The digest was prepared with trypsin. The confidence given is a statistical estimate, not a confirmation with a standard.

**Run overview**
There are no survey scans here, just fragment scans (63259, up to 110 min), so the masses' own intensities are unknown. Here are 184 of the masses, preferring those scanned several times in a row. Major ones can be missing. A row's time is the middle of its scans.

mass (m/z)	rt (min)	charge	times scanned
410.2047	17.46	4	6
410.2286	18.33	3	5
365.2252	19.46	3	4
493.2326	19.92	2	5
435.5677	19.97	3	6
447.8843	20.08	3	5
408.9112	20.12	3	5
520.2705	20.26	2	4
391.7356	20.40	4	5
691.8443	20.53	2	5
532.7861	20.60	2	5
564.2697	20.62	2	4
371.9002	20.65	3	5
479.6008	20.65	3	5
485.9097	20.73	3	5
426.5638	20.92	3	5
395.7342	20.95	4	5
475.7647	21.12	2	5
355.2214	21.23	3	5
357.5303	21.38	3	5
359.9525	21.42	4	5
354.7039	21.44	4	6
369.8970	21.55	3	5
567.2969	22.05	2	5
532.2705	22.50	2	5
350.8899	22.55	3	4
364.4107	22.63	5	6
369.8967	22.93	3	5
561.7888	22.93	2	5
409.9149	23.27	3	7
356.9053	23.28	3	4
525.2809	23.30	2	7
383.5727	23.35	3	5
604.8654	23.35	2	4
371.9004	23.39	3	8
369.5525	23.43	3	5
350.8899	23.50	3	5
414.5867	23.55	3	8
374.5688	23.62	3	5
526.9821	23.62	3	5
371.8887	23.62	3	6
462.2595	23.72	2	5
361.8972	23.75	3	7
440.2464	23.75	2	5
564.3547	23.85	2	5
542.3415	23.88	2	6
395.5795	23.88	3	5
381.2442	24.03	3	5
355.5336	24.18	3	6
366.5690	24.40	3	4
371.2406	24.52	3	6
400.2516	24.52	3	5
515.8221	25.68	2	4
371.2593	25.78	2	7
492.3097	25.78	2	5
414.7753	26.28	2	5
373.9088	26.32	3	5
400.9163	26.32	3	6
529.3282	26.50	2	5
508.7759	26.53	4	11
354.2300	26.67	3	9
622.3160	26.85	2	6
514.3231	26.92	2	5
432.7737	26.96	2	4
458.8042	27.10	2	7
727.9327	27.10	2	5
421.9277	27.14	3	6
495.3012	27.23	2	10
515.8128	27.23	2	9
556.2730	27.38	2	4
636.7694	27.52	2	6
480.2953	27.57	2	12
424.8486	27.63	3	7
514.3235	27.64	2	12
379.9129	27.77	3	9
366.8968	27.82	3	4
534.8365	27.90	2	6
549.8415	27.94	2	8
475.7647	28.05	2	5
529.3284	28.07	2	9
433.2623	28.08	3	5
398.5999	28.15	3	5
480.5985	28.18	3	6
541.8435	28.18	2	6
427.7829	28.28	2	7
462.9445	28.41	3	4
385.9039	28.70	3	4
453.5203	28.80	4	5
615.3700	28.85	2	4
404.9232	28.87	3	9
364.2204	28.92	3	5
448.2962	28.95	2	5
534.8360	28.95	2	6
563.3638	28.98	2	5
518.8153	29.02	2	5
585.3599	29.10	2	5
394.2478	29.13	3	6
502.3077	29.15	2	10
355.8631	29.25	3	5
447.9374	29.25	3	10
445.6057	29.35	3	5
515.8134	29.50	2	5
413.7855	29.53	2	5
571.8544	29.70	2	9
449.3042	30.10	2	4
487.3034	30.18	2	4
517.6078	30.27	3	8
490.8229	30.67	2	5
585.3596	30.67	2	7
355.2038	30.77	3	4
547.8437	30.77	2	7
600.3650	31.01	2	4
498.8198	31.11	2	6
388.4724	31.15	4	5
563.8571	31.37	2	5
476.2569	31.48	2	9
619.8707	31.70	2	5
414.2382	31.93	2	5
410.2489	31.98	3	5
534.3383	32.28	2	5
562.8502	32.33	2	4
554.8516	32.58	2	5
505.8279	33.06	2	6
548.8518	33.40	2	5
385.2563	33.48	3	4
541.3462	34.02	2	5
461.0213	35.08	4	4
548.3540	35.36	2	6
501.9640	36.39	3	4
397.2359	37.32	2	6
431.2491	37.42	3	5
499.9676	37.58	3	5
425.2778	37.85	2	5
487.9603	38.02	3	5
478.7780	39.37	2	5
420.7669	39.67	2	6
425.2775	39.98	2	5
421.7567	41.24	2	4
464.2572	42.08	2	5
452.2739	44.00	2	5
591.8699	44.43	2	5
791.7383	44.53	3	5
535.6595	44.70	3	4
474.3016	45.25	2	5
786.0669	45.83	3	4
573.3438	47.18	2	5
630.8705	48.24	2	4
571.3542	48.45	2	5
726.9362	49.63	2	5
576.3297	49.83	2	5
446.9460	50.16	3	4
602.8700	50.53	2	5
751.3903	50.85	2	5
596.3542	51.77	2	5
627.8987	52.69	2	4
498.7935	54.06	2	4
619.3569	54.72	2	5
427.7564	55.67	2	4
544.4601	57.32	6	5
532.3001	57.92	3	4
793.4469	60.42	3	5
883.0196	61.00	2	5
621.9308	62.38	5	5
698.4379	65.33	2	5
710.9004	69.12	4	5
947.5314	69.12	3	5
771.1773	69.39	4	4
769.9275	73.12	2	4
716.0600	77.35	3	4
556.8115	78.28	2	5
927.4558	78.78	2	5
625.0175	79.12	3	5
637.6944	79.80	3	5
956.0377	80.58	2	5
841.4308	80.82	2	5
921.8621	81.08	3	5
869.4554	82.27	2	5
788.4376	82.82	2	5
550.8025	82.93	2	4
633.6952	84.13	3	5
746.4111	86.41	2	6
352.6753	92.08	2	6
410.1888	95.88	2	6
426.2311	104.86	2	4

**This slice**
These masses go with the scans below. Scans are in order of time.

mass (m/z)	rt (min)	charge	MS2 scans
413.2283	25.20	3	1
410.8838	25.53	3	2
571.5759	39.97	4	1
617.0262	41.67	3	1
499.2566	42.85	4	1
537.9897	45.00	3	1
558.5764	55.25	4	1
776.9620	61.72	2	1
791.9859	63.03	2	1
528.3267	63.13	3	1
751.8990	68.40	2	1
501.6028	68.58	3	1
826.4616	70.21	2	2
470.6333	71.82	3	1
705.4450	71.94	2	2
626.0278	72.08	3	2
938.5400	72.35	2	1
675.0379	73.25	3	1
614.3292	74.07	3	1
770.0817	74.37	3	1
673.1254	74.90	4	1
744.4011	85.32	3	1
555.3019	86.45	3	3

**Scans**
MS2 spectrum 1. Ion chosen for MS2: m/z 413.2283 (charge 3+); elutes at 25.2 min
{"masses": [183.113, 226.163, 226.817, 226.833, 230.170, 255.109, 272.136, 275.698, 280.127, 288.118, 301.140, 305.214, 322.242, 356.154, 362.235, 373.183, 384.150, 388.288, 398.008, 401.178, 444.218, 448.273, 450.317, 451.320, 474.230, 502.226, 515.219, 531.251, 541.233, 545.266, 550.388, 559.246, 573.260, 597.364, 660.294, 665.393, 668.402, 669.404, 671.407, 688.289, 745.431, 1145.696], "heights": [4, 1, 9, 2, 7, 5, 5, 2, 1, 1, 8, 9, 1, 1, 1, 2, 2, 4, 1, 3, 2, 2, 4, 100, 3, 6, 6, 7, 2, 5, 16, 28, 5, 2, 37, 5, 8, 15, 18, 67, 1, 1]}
Top hit: DRETGEVK(+304.21)
Confidence: 0.99
Competing matches: n/a
Peaks accounted for: {"451.320": "y1", "226.163": "y1(2+)", "550.388": "y2", "275.698": "y2(2+)", "272.136": "b2", "401.178": "b3", "502.226": "b4", "559.246": "b5", "280.127": "b5(2+)", "688.289": "b6", "255.109": "b2-NH3", "384.150": "b3-NH3", "541.233": "b5-H2O", "373.183": "a3", "474.230": "a4", "531.251": "a5", "660.294": "a6", "288.118": "int(ETG)", "444.218": "int(RETG)", "305.214": "whole tag"}

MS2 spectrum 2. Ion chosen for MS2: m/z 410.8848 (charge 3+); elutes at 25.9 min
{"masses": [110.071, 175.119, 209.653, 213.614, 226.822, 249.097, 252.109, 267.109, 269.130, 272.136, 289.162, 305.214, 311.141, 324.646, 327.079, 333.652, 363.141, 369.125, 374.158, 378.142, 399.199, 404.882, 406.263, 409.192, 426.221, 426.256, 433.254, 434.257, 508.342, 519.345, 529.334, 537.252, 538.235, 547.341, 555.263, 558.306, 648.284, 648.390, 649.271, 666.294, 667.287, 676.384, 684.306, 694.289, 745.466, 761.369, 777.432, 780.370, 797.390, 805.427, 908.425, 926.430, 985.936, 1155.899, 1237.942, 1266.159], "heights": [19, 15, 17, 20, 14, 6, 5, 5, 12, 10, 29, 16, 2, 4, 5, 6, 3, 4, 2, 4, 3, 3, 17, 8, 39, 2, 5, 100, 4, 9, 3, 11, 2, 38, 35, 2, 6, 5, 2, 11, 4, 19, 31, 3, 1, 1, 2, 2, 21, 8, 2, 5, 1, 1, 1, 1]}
Top hit: (+304.21)-ELEEHNR
Confidence: 0.99
Competing matches: n/a
Peaks accounted for: {"175.119": "y1", "289.162": "y2", "426.221": "y3", "213.614": "y3(2+)", "555.263": "y4", "684.306": "y5", "797.390": "y6", "399.199": "y6(2+)", "434.257": "b1", "547.341": "b2", "676.384": "b3", "805.427": "b4", "272.136": "y2-NH3", "409.192": "y3-NH3", "537.252": "y4-H2O", "538.235": "y4-NH3", "269.130": "y4-H2O(2+)", "666.294": "y5-H2O", "333.652": "y5-H2O(2+)", "780.370": "y6-NH3", "529.334": "b2-H2O", "406.263": "a1", "519.345": "a2", "648.390": "a3", "777.432": "a4", "404.882": "parent-H2O(3+)", "249.097": "int(EH-H2O)", "252.109": "int(HN)", "267.109": "int(EH)", "110.071": "imm(H)", "305.214": "whole tag"}

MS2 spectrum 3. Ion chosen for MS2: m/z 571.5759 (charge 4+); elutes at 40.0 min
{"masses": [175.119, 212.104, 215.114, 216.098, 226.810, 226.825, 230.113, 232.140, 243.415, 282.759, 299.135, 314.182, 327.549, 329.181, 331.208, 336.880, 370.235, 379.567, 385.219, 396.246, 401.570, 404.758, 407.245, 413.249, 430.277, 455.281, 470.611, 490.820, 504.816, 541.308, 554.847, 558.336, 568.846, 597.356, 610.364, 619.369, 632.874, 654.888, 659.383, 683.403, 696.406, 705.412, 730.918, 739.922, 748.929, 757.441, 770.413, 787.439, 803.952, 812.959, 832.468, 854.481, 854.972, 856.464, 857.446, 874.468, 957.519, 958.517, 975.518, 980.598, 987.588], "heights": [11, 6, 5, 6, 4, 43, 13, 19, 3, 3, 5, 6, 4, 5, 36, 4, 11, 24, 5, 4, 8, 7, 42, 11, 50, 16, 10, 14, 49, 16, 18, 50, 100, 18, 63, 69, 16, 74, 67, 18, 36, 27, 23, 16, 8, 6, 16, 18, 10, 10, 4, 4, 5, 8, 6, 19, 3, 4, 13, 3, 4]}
Top hit: (+304.21)-LRPHTVQTATSQTQVVGR
Confidence: 0.99
Competing matches: n/a
Peaks accounted for: {"175.119": "y1", "232.140": "y2", "331.208": "y3", "430.277": "y4", "558.336": "y5", "659.383": "y6", "787.439": "y7", "874.468": "y8", "975.518": "y9", "404.758": "b4(2+)", "455.281": "b5(2+)", "504.816": "b6(2+)", "336.880": "b6(3+)", "568.846": "b7(2+)", "379.567": "b7(3+)", "619.369": "b8(2+)", "413.249": "b8(3+)", "654.888": "b9(2+)", "705.412": "b10(2+)", "470.611": "b10(3+)", "748.929": "b11(2+)", "812.959": "b12(2+)", "215.114": "y2-NH3", "314.182": "y3-NH3", "541.308": "y5-NH3", "770.413": "y7-NH3", "385.219": "y7-H2O(2+)", "856.464": "y8-H2O", "857.446": "y8-NH3", "396.246": "b4-NH3(2+)", "610.364": "b8-H2O(2+)", "696.406": "b10-H2O(2+)", "739.922": "b11-H2O(2+)", "803.952": "b12-H2O(2+)", "854.481": "b13-H2O(2+)", "854.972": "b13-NH3(2+)", "212.104": "int(QT-H2O)", "216.098": "int(SQ)", "230.113": "int(QT)", "329.181": "int(TVQ)"}

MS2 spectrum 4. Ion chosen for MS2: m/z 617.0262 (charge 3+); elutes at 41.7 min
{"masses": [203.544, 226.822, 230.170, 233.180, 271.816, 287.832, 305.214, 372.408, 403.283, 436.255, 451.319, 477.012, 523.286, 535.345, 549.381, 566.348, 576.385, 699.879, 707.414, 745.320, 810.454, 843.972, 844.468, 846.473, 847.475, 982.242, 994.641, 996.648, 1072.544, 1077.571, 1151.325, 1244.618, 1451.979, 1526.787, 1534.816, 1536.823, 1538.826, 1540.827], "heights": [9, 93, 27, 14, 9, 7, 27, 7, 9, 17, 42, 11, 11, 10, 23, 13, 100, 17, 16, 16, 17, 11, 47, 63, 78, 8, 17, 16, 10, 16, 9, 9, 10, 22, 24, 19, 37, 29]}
Top hit: (+304.21)-MSQEAK(+304.21)DK(+304.21)
Confidence: 0.90
Competing matches: n/a
Peaks accounted for: {"451.319": "y1", "566.348": "y2", "535.345": "y4(2+)", "707.414": "y7(2+)", "436.255": "b1", "523.286": "b2", "699.879": "b7(2+)", "305.214": "whole tag"}

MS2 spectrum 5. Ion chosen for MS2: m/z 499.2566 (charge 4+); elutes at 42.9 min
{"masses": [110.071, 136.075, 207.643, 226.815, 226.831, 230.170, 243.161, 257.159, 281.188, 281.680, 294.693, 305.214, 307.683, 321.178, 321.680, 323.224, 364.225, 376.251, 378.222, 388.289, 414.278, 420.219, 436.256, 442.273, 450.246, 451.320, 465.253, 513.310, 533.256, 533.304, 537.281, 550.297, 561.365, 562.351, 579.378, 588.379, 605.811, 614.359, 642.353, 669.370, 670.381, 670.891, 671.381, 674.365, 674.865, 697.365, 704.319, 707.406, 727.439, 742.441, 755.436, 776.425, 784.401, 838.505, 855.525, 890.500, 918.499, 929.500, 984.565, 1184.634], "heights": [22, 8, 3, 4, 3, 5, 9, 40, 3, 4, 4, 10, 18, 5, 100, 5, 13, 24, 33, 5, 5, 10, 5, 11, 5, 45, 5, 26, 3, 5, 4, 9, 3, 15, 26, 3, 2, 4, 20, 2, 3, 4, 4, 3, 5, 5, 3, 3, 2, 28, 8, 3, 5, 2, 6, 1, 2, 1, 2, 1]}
Top hit: (+304.21)-MNFSHGSPEDHK(+304.21)
Confidence: 0.99
Competing matches: n/a
Peaks accounted for: {"451.320": "y1", "588.379": "y2", "294.693": "y2(2+)", "929.500": "y5", "465.253": "y5(2+)", "537.281": "y7(2+)", "605.811": "y8(2+)", "436.256": "b1", "550.297": "b2", "697.365": "b3", "784.401": "b4", "533.256": "b7(2+)", "669.370": "a3", "110.071": "imm(H)", "305.214": "whole tag"}
Further peaks fit a co-eluting peptide: (+304.21)-AHELYQK(+304.21), charge 3, m/z 499.63; its peaks: b2 513.310, y2 579.378, b3 642.353, y3 742.441, b4 755.436, y4 855.525, b5 918.499, y5 984.565

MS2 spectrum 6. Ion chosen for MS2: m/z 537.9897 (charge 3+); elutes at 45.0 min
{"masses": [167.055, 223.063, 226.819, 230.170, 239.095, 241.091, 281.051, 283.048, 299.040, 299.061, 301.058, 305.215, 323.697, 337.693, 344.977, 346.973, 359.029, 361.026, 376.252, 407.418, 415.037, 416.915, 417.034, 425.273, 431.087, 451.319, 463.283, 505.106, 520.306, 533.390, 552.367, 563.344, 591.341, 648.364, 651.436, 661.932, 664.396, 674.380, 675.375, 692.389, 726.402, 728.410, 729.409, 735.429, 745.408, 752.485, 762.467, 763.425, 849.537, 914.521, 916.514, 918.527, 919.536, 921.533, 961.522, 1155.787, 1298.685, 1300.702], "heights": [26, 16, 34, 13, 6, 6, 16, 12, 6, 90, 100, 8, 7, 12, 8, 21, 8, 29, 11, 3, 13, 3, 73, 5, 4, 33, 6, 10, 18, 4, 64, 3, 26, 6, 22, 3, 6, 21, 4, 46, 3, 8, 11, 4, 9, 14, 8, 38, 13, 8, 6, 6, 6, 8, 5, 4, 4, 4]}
Top hit: (+304.21)-ASGATAPTVTK(+304.21)
Confidence: 0.99
Competing matches: n/a
Peaks accounted for: {"451.319": "y1", "552.367": "y2", "651.436": "y3", "752.485": "y4", "849.537": "y5", "425.273": "y5(2+)", "376.252": "b1", "463.283": "b2", "520.306": "b3", "591.341": "b4", "692.389": "b5", "763.425": "b6", "961.522": "b8", "674.380": "b5-H2O", "745.408": "b6-H2O", "563.344": "a4", "664.396": "a5", "735.429": "a6", "305.215": "whole tag"}

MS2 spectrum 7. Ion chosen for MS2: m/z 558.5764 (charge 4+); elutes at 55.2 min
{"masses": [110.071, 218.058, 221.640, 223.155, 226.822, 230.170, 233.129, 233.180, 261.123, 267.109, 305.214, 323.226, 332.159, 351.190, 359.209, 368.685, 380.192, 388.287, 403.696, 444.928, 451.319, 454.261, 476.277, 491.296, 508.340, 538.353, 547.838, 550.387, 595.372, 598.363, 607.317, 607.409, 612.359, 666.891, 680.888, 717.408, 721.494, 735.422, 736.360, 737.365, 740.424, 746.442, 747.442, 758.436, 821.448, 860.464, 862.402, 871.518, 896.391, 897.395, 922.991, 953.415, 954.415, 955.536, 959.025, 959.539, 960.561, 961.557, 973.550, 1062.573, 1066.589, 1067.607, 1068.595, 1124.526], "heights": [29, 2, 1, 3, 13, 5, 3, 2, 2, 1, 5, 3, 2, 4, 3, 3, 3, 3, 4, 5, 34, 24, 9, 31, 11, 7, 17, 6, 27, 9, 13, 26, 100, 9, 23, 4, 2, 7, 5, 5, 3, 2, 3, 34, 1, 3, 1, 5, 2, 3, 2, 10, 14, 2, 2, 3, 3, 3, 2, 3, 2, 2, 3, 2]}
Top hit: (+304.21)-EK(+304.21)DIEHIYSGK(+304.21)
Confidence: 0.99
Competing matches: n/a
Peaks accounted for: {"451.319": "y1", "508.340": "y2", "595.372": "y3", "758.436": "y4", "871.518": "y5", "491.296": "b3(2+)", "547.838": "b4(2+)", "612.359": "b5(2+)", "680.888": "b6(2+)", "454.261": "b6(3+)", "740.424": "y4-H2O", "267.109": "int(EH)", "380.192": "int(IEH)", "110.071": "imm(H)", "305.214": "whole tag"}

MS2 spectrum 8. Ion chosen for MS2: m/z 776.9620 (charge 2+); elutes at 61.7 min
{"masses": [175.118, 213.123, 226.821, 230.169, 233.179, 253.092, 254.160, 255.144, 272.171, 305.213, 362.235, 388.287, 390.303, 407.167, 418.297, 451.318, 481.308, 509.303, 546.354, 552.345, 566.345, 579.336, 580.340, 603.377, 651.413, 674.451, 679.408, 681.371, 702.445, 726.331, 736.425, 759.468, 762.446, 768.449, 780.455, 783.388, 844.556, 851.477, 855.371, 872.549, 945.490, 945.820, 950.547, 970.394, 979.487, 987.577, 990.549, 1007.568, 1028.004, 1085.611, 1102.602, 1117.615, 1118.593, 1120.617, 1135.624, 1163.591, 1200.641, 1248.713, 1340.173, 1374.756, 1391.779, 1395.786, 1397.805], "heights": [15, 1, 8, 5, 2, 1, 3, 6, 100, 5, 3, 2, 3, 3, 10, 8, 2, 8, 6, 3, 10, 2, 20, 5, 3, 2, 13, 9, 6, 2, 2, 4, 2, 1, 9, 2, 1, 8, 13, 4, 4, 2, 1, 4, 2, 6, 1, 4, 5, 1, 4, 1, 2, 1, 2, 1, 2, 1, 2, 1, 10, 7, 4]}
Top hit: (+304.21)-LQGVGIN(+0.98)DK(+304.21)
Confidence: 0.99
Competing matches: n/a
Peaks accounted for: {"451.318": "y1", "566.345": "y2", "681.371": "y3", "851.477": "y5", "950.547": "y6", "1007.568": "y7", "1135.624": "y8", "418.297": "b1", "546.354": "b2", "603.377": "b3", "702.445": "b4", "759.468": "b5", "872.549": "b6", "987.577": "b7", "1102.602": "b8", "1117.615": "y8-H2O", "1118.593": "y8-NH3", "390.303": "a1", "674.451": "a4", "844.556": "a6", "768.449": "parent-NH3(2+)", "305.213": "whole tag"}

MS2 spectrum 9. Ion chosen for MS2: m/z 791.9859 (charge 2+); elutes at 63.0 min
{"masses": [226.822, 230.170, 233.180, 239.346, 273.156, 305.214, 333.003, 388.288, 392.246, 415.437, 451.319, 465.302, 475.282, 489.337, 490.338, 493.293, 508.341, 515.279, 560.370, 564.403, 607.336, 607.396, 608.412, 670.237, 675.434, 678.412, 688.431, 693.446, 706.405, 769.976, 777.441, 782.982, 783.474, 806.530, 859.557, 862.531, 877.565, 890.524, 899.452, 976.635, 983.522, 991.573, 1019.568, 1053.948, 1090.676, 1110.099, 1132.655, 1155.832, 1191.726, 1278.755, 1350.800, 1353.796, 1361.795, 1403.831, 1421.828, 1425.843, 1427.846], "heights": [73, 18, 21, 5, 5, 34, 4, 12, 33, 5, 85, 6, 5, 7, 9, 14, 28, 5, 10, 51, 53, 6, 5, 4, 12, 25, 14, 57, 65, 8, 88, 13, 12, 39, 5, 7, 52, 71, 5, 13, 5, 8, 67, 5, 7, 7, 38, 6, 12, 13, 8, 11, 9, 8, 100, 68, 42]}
Top hit: (+304.21)-STNVAIEIK(+304.21)
Confidence: 0.99
Competing matches: n/a
Peaks accounted for: {"451.319": "y1", "564.403": "y2", "693.446": "y3", "806.530": "y4", "877.565": "y5", "976.635": "y6", "1090.676": "y7", "1191.726": "y8", "392.246": "b1", "493.293": "b2", "607.336": "b3", "706.405": "b4", "777.441": "b5", "890.524": "b6", "1019.568": "b7", "1132.655": "b8", "675.434": "y3-H2O", "859.557": "y5-H2O", "475.282": "b2-H2O", "465.302": "a2", "678.412": "a4", "862.531": "a6", "991.573": "a7", "782.982": "parent-H2O(2+)", "783.474": "parent-NH3(2+)", "305.214": "whole tag"}

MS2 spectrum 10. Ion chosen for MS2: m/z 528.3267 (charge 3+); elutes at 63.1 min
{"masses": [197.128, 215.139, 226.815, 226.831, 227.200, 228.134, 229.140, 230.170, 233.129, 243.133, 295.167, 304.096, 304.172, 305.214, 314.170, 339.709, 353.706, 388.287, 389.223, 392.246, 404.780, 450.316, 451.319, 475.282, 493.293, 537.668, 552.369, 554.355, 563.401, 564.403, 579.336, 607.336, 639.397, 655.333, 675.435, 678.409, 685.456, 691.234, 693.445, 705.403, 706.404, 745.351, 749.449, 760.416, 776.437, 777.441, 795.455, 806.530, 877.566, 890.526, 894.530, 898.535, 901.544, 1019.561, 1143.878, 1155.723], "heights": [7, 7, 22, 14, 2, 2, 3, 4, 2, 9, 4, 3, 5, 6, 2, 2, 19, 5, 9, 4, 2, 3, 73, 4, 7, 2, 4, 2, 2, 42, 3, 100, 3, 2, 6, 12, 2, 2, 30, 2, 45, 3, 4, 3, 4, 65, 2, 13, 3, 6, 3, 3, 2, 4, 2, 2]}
The same neutral mass as scan 9, at another charge and at about the same time. Shared peaks include that scan's b5, b6, b7, y1, y2, y3, y4 and y5.
Top hit: (+304.21)-STNVAIEIK(+304.21)
Confidence: 0.99
Competing matches: n/a
Peaks accounted for: {"451.319": "y1", "564.403": "y2", "693.445": "y3", "806.530": "y4", "877.566": "y5", "392.246": "b1", "493.293": "b2", "607.336": "b3", "706.404": "b4", "777.441": "b5", "890.526": "b6", "1019.561": "b7", "675.435": "y3-H2O", "475.282": "b2-H2O", "760.416": "b5-NH3", "579.336": "a3", "678.409": "a4", "749.449": "a5", "215.139": "int(IE-CO)", "243.133": "int(IE)", "314.170": "int(AIE)", "305.214": "whole tag"}

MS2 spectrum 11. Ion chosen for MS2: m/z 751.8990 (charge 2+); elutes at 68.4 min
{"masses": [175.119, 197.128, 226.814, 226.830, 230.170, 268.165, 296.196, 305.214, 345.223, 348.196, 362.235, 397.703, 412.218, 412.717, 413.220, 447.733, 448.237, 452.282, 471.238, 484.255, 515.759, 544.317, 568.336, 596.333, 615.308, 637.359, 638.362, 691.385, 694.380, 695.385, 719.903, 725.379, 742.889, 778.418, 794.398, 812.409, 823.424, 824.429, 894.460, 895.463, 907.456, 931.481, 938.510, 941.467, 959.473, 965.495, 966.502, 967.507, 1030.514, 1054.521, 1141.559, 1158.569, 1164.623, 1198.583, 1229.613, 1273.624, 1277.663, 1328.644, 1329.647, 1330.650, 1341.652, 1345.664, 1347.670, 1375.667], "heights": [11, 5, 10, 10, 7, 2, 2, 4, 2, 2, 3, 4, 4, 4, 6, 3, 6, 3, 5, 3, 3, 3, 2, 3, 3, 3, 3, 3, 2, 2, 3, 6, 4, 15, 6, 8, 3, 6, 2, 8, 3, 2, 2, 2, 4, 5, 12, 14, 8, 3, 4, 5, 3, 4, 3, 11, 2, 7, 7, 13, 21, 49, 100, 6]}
Top hit: (+304.21)-GSFESFAQAVR
Confidence: 0.99
Competing matches: n/a
Peaks accounted for: {"175.119": "y1", "345.223": "y3", "544.317": "y5", "691.385": "y6", "778.418": "y7", "907.456": "y8", "1054.521": "y9", "1141.559": "y10", "362.235": "b1", "596.333": "b3", "725.379": "b4", "812.409": "b5", "959.473": "b6", "1030.514": "b7", "1158.569": "b8", "1229.613": "b9", "794.398": "b5-H2O", "941.467": "b6-H2O", "568.336": "a3", "931.481": "a6", "742.889": "parent-H2O(2+)", "305.214": "whole tag"}

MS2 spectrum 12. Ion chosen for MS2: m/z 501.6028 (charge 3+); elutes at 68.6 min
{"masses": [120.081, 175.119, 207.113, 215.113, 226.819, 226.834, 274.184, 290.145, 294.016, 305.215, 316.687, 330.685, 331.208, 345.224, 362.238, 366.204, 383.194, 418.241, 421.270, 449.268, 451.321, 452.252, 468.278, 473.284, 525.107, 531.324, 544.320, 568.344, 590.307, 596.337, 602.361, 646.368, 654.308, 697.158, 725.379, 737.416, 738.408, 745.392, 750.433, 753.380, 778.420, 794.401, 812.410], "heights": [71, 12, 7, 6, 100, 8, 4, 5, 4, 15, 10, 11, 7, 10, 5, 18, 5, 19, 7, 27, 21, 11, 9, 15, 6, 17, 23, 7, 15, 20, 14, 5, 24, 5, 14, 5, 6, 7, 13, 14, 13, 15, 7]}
Same neutral mass as scan 11, in a different charge state and at about the same time. Recurring here: that scan's b1, b3, b4, b5, y1, y3, y5 and y7.
Top hit: (+304.21)-GSFESFAQAVR
Confidence: 0.99
Competing matches: n/a
Peaks accounted for: {"175.119": "y1", "274.184": "y2", "345.224": "y3", "473.284": "y4", "544.320": "y5", "778.420": "y7", "362.238": "b1", "449.268": "b2", "596.337": "b3", "725.379": "b4", "812.410": "b5", "794.401": "b5-H2O", "421.270": "a2", "568.344": "a3", "120.081": "imm(F)", "305.215": "whole tag"}

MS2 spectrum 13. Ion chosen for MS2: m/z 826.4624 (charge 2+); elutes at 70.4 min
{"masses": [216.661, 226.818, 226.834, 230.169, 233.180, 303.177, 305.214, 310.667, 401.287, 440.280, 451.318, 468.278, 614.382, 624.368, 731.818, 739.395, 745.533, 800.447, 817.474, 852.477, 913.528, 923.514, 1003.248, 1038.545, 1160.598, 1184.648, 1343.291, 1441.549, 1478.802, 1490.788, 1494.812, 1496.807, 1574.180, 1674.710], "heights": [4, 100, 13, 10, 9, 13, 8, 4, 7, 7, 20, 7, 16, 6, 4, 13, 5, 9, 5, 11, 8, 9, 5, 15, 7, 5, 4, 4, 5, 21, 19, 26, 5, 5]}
Top hit: (+304.21)-YGVDLADYK(+304.21)
Confidence: 0.99
Competing matches: n/a
Peaks accounted for: {"451.318": "y1", "614.382": "y2", "800.447": "y4", "913.528": "y5", "1184.648": "y8", "468.278": "b1", "624.368": "b3", "739.395": "b4", "852.477": "b5", "923.514": "b6", "1038.545": "b7", "440.280": "a1", "305.214": "whole tag"}

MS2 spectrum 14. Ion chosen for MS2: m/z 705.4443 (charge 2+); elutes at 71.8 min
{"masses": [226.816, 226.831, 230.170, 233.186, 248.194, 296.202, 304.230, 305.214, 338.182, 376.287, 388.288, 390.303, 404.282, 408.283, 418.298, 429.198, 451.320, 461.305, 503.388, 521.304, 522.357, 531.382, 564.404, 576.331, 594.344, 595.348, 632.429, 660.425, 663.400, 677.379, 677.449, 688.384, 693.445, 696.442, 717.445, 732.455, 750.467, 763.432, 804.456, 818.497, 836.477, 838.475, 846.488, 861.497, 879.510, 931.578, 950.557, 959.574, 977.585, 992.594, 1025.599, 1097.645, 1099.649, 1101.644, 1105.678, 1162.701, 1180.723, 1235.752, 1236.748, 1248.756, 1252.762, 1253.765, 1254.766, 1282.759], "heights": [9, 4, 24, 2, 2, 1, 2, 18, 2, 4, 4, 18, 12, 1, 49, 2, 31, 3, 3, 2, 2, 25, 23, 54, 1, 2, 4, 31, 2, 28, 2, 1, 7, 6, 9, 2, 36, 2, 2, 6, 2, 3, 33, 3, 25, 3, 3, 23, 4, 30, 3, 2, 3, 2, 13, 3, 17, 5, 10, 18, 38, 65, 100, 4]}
Top hit: (+304.21)-LLEGELK(+304.21)
Confidence: 0.99
Competing matches: n/a
Peaks accounted for: {"451.320": "y1", "564.404": "y2", "693.445": "y3", "750.467": "y4", "879.510": "y5", "992.594": "y6", "418.298": "b1", "531.382": "b2", "660.425": "b3", "717.445": "b4", "846.488": "b5", "959.574": "b6", "732.455": "y4-H2O", "861.497": "y5-H2O", "390.303": "a1", "503.388": "a2", "632.429": "a3", "818.497": "a5", "931.578": "a6", "696.442": "parent-H2O(2+)", "429.198": "int(LEGE)", "305.214": "whole tag"}

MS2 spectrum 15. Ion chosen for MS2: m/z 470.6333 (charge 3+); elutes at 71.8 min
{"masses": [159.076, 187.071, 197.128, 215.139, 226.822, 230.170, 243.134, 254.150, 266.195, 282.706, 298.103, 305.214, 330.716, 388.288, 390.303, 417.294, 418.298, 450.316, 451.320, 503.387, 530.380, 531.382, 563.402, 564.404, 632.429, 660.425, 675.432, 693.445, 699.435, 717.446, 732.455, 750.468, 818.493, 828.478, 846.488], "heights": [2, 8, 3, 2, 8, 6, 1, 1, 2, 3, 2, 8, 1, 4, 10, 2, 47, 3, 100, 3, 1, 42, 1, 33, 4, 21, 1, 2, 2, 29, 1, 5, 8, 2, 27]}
Same neutral mass as scan 14, in a different charge state and at about the same time. Shared peaks include scan 14's b2, b3, b4, b5, y1, y2, y3 and y4.
Top hit: (+304.21)-LLEGELK(+304.21)
Confidence: 0.99
Competing matches: n/a
Peaks accounted for: {"451.320": "y1", "564.404": "y2", "282.706": "y2(2+)", "693.445": "y3", "750.468": "y4", "418.298": "b1", "531.382": "b2", "660.425": "b3", "717.446": "b4", "846.488": "b5", "675.432": "y3-H2O", "732.455": "y4-H2O", "699.435": "b4-H2O", "828.478": "b5-H2O", "390.303": "a1", "503.387": "a2", "632.429": "a3", "818.493": "a5", "159.076": "int(EG-CO)", "187.071": "int(EG)", "215.139": "int(LE-CO)", "243.134": "int(LE)", "305.214": "whole tag"}

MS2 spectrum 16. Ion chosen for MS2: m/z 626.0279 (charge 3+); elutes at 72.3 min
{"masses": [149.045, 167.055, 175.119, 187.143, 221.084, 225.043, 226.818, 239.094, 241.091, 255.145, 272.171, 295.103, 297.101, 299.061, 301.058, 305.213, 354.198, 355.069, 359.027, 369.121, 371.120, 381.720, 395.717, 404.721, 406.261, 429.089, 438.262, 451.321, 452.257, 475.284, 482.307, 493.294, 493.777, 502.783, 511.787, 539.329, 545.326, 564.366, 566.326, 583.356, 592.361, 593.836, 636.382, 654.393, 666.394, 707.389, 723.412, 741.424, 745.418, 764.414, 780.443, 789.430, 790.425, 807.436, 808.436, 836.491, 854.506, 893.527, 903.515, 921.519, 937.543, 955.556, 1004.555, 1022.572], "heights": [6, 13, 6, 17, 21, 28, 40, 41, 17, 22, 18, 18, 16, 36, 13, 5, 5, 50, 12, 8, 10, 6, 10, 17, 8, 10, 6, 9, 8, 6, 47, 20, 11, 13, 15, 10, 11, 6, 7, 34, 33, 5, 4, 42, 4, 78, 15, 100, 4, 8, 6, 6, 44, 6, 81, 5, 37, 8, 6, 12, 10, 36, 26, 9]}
Top hit: (+304.21)-TSVDTLTLSATPIPR
Confidence: 0.99
Competing matches: n/a
Peaks accounted for: {"175.119": "y1", "272.171": "y2", "482.307": "y4", "583.356": "y5", "654.393": "y6", "741.424": "y7", "854.506": "y8", "955.556": "y9", "406.261": "b1", "493.294": "b2", "592.361": "b3", "707.389": "b4", "808.436": "b5", "921.519": "b6", "1022.572": "b7", "255.145": "y2-NH3", "566.326": "y5-NH3", "636.382": "y6-H2O", "723.412": "y7-H2O", "836.491": "y8-H2O", "937.543": "y9-H2O", "475.284": "b2-H2O", "790.425": "b5-H2O", "903.515": "b6-H2O", "1004.555": "b7-H2O", "564.366": "a3", "780.443": "a5", "893.527": "a6", "305.213": "whole tag"}

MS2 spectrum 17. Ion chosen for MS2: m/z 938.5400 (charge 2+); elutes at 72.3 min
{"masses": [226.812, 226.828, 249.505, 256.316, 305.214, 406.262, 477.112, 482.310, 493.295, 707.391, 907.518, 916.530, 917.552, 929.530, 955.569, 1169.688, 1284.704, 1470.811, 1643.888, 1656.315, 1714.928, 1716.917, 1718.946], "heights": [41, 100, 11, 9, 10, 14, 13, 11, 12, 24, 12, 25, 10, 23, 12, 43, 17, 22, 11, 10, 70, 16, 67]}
Same neutral mass as scan 16, in a different charge state and at about the same time. The peaks in common include scan 16's b1, b2, b4 and y4.
Top hit: (+304.21)-TSVDTLTLSATPIPR
Confidence: 0.90
Competing matches: n/a
Peaks accounted for: {"482.310": "y4", "1169.688": "y11", "1284.704": "y12", "1470.811": "y14", "406.262": "b1", "493.295": "b2", "707.391": "b4", "929.530": "parent-H2O(2+)", "305.214": "whole tag"}

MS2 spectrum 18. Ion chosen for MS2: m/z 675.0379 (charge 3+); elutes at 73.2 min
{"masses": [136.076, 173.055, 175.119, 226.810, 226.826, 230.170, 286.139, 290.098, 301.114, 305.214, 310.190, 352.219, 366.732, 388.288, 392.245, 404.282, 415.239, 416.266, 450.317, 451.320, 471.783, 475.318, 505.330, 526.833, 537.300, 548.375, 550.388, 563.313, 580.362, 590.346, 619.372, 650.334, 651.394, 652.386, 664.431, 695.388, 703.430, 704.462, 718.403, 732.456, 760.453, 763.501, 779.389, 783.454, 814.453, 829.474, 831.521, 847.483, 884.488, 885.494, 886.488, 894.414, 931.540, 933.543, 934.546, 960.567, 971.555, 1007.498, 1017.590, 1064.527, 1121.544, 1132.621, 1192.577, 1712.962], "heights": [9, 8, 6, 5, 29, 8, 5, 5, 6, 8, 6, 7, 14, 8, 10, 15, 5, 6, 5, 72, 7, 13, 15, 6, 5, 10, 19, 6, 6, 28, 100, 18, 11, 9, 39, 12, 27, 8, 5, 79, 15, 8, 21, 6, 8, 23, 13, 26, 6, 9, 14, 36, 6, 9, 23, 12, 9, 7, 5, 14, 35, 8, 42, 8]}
Top hit: (+304.21)-SLNLVAGGLDESSSTIR
Confidence: 0.99
Competing matches: n/a
Peaks accounted for: {"175.119": "y1", "563.313": "y5", "779.389": "y7", "894.414": "y8", "1007.498": "y9", "1064.527": "y10", "1121.544": "y11", "1192.577": "y12", "392.245": "b1", "505.330": "b2", "619.372": "b3", "732.456": "b4", "831.521": "b5", "704.462": "a4", "286.139": "int(GLD)", "305.214": "whole tag"}

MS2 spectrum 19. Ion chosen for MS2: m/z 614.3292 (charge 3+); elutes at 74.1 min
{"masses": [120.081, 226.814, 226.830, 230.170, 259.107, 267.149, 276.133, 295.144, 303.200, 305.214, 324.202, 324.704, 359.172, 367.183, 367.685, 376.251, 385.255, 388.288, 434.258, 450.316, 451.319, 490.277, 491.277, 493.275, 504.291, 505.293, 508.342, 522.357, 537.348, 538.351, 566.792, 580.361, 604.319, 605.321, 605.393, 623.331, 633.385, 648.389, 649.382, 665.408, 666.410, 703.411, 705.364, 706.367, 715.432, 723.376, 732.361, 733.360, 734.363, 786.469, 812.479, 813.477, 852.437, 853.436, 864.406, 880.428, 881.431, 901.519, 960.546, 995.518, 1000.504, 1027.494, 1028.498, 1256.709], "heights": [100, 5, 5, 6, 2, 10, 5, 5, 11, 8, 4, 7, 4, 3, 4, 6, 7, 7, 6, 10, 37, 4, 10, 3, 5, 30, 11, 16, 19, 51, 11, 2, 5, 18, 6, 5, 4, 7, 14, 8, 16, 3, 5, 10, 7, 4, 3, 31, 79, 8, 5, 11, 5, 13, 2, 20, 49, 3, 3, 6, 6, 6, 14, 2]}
Top hit: (+304.21)-ADNEFFFQSK(+304.21)
Confidence: 0.99
Competing matches: n/a
Peaks accounted for: {"451.319": "y1", "538.351": "y2", "666.410": "y3", "813.477": "y4", "960.546": "y5", "733.360": "y9(2+)", "376.251": "b1", "491.277": "b2", "605.321": "b3", "734.363": "b4", "881.431": "b5", "1028.498": "b6", "649.382": "y3-NH3", "324.704": "y3-H2O(2+)", "864.406": "b5-NH3", "706.367": "a4", "853.436": "a5", "1000.504": "a6", "267.149": "int(FF-CO)", "276.133": "int(FQ)", "295.144": "int(FF)", "120.081": "imm(F)", "305.214": "whole tag"}

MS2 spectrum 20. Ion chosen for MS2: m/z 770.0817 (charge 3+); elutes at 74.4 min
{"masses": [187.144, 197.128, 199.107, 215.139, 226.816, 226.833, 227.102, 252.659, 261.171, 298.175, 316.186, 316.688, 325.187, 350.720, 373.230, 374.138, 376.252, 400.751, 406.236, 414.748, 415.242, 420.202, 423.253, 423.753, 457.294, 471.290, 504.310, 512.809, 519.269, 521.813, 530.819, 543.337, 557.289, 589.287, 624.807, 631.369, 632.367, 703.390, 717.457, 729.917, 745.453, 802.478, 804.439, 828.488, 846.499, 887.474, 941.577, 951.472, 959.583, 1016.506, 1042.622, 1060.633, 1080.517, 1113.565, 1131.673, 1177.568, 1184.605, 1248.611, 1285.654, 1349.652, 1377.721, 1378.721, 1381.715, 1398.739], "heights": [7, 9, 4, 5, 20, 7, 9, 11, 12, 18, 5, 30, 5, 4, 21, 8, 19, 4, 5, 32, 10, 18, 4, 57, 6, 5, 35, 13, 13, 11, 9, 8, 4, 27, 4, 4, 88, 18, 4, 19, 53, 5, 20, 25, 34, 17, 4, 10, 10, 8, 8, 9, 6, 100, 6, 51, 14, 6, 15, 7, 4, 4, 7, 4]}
Top hit: (+304.21)-AQQLTLTAPEM(+15.99)TALVGGMR
Confidence: 0.99
Competing matches: n/a
Peaks accounted for: {"420.202": "y4", "519.269": "y5", "703.390": "y7", "804.439": "y8", "951.472": "y9", "1080.517": "y10", "1177.568": "y11", "589.287": "y11(2+)", "1248.611": "y12", "624.807": "y12(2+)", "1349.652": "y13", "376.252": "b1", "504.310": "b2", "632.367": "b3", "745.453": "b4", "846.499": "b5", "959.583": "b6", "1060.633": "b7", "1131.673": "b8", "887.474": "y9-CH4SO", "1113.565": "y11-CH4SO", "557.289": "y11-CH4SO(2+)", "1184.605": "y12-CH4SO", "1285.654": "y13-CH4SO", "1398.739": "y14-CH4SO", "828.488": "b5-H2O", "941.577": "b6-H2O", "1042.622": "b7-H2O", "717.457": "a4", "187.144": "int(LT-CO)", "197.128": "int(LT-H2O)", "199.107": "int(PE-CO)", "215.139": "int(LT)", "227.102": "int(PE)", "298.175": "int(TLT-H2O)", "316.186": "int(TLT)", "374.138": "int(PEM(+15.99))"}

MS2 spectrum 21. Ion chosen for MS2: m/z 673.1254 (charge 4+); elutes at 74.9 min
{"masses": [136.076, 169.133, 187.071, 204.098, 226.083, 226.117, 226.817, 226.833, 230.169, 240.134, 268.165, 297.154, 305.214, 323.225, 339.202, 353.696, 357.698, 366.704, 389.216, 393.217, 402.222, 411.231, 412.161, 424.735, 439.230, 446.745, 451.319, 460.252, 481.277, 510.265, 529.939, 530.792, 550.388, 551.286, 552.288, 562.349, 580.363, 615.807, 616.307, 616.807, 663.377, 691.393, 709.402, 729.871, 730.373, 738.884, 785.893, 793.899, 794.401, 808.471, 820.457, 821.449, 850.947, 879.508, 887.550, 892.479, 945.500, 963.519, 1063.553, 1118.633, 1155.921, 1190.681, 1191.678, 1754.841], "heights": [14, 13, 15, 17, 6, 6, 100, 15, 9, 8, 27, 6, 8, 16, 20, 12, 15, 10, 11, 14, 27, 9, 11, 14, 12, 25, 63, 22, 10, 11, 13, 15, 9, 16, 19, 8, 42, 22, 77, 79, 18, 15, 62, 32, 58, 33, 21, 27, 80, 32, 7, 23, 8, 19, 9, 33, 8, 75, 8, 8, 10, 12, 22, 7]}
Top hit: (+304.21)-W(+15.99)GVSAAAPVAAAAAGPAAAVEEK(+304.21)
Confidence: 0.40
Competing matches: n/a
Peaks accounted for: {"451.319": "y1", "580.363": "y2", "709.402": "y3", "808.471": "y4", "879.508": "y5", "1118.633": "y8", "663.377": "b3", "821.449": "b5", "892.479": "b6", "963.519": "b7", "562.349": "y2-H2O", "691.393": "y3-H2O", "945.500": "b7-H2O", "226.117": "int(AGP)", "240.134": "int(AAP)", "268.165": "int(APV)", "297.154": "int(AAGP)", "339.202": "int(AAPV)", "481.277": "int(PVAAAA)", "305.214": "whole tag"}

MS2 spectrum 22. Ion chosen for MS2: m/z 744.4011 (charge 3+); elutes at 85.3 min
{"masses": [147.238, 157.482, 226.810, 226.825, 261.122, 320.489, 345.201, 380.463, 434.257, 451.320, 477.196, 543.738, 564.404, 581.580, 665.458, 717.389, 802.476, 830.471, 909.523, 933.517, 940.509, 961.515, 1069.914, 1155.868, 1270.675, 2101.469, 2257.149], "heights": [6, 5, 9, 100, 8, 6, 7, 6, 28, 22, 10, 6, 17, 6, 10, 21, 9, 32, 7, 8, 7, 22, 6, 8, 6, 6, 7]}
Top hit: (+304.21)-EPWLMPYTDETLK(+304.21)
Confidence: 0.99
Competing matches: n/a
Peaks accounted for: {"451.320": "y1", "564.404": "y2", "665.458": "y3", "909.523": "y5", "1270.675": "y8", "434.257": "b1", "717.389": "b3", "830.471": "b4", "961.515": "b5", "802.476": "a4", "933.517": "a5", "261.122": "int(PY)", "477.196": "int(PYTD)"}

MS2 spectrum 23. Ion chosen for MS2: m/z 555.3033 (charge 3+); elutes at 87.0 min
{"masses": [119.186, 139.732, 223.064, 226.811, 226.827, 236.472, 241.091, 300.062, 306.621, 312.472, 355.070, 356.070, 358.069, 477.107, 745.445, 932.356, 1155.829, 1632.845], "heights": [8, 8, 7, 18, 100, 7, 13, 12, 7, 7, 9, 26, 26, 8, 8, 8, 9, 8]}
Top hit: none found

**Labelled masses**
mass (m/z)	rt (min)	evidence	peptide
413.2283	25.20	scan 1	DRETGEVK(+304.21)
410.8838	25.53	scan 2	(+304.21)-ELEEHNR
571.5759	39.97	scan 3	(+304.21)-LRPHTVQTATSQTQVVGR
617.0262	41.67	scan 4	(+304.21)-MSQEAK(+304.21)DK(+304.21)
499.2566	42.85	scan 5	(+304.21)-MNFSHGSPEDHK(+304.21)
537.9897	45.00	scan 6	(+304.21)-ASGATAPTVTK(+304.21)
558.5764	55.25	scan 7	(+304.21)-EK(+304.21)DIEHIYSGK(+304.21)
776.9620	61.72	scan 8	(+304.21)-LQGVGIN(+0.98)DK(+304.21)
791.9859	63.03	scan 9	(+304.21)-STNVAIEIK(+304.21)
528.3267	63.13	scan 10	(+304.21)-STNVAIEIK(+304.21)
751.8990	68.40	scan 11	(+304.21)-GSFESFAQAVR
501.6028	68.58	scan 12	(+304.21)-GSFESFAQAVR
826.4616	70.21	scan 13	(+304.21)-YGVDLADYK(+304.21)
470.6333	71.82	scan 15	(+304.21)-LLEGELK(+304.21)
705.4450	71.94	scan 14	(+304.21)-LLEGELK(+304.21)
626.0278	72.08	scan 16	(+304.21)-TSVDTLTLSATPIPR
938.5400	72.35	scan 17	(+304.21)-TSVDTLTLSATPIPR
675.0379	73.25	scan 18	(+304.21)-SLNLVAGGLDESSSTIR
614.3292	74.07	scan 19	(+304.21)-ADNEFFFQSK(+304.21)
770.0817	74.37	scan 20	(+304.21)-AQQLTLTAPEM(+15.99)TALVGGMR
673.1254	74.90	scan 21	(+304.21)-W(+15.99)GVSAAAPVAAAAAGPAAAVEEK(+304.21) (only a guess)
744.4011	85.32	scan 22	(+304.21)-EPWLMPYTDETLK(+304.21)
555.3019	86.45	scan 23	unlabelled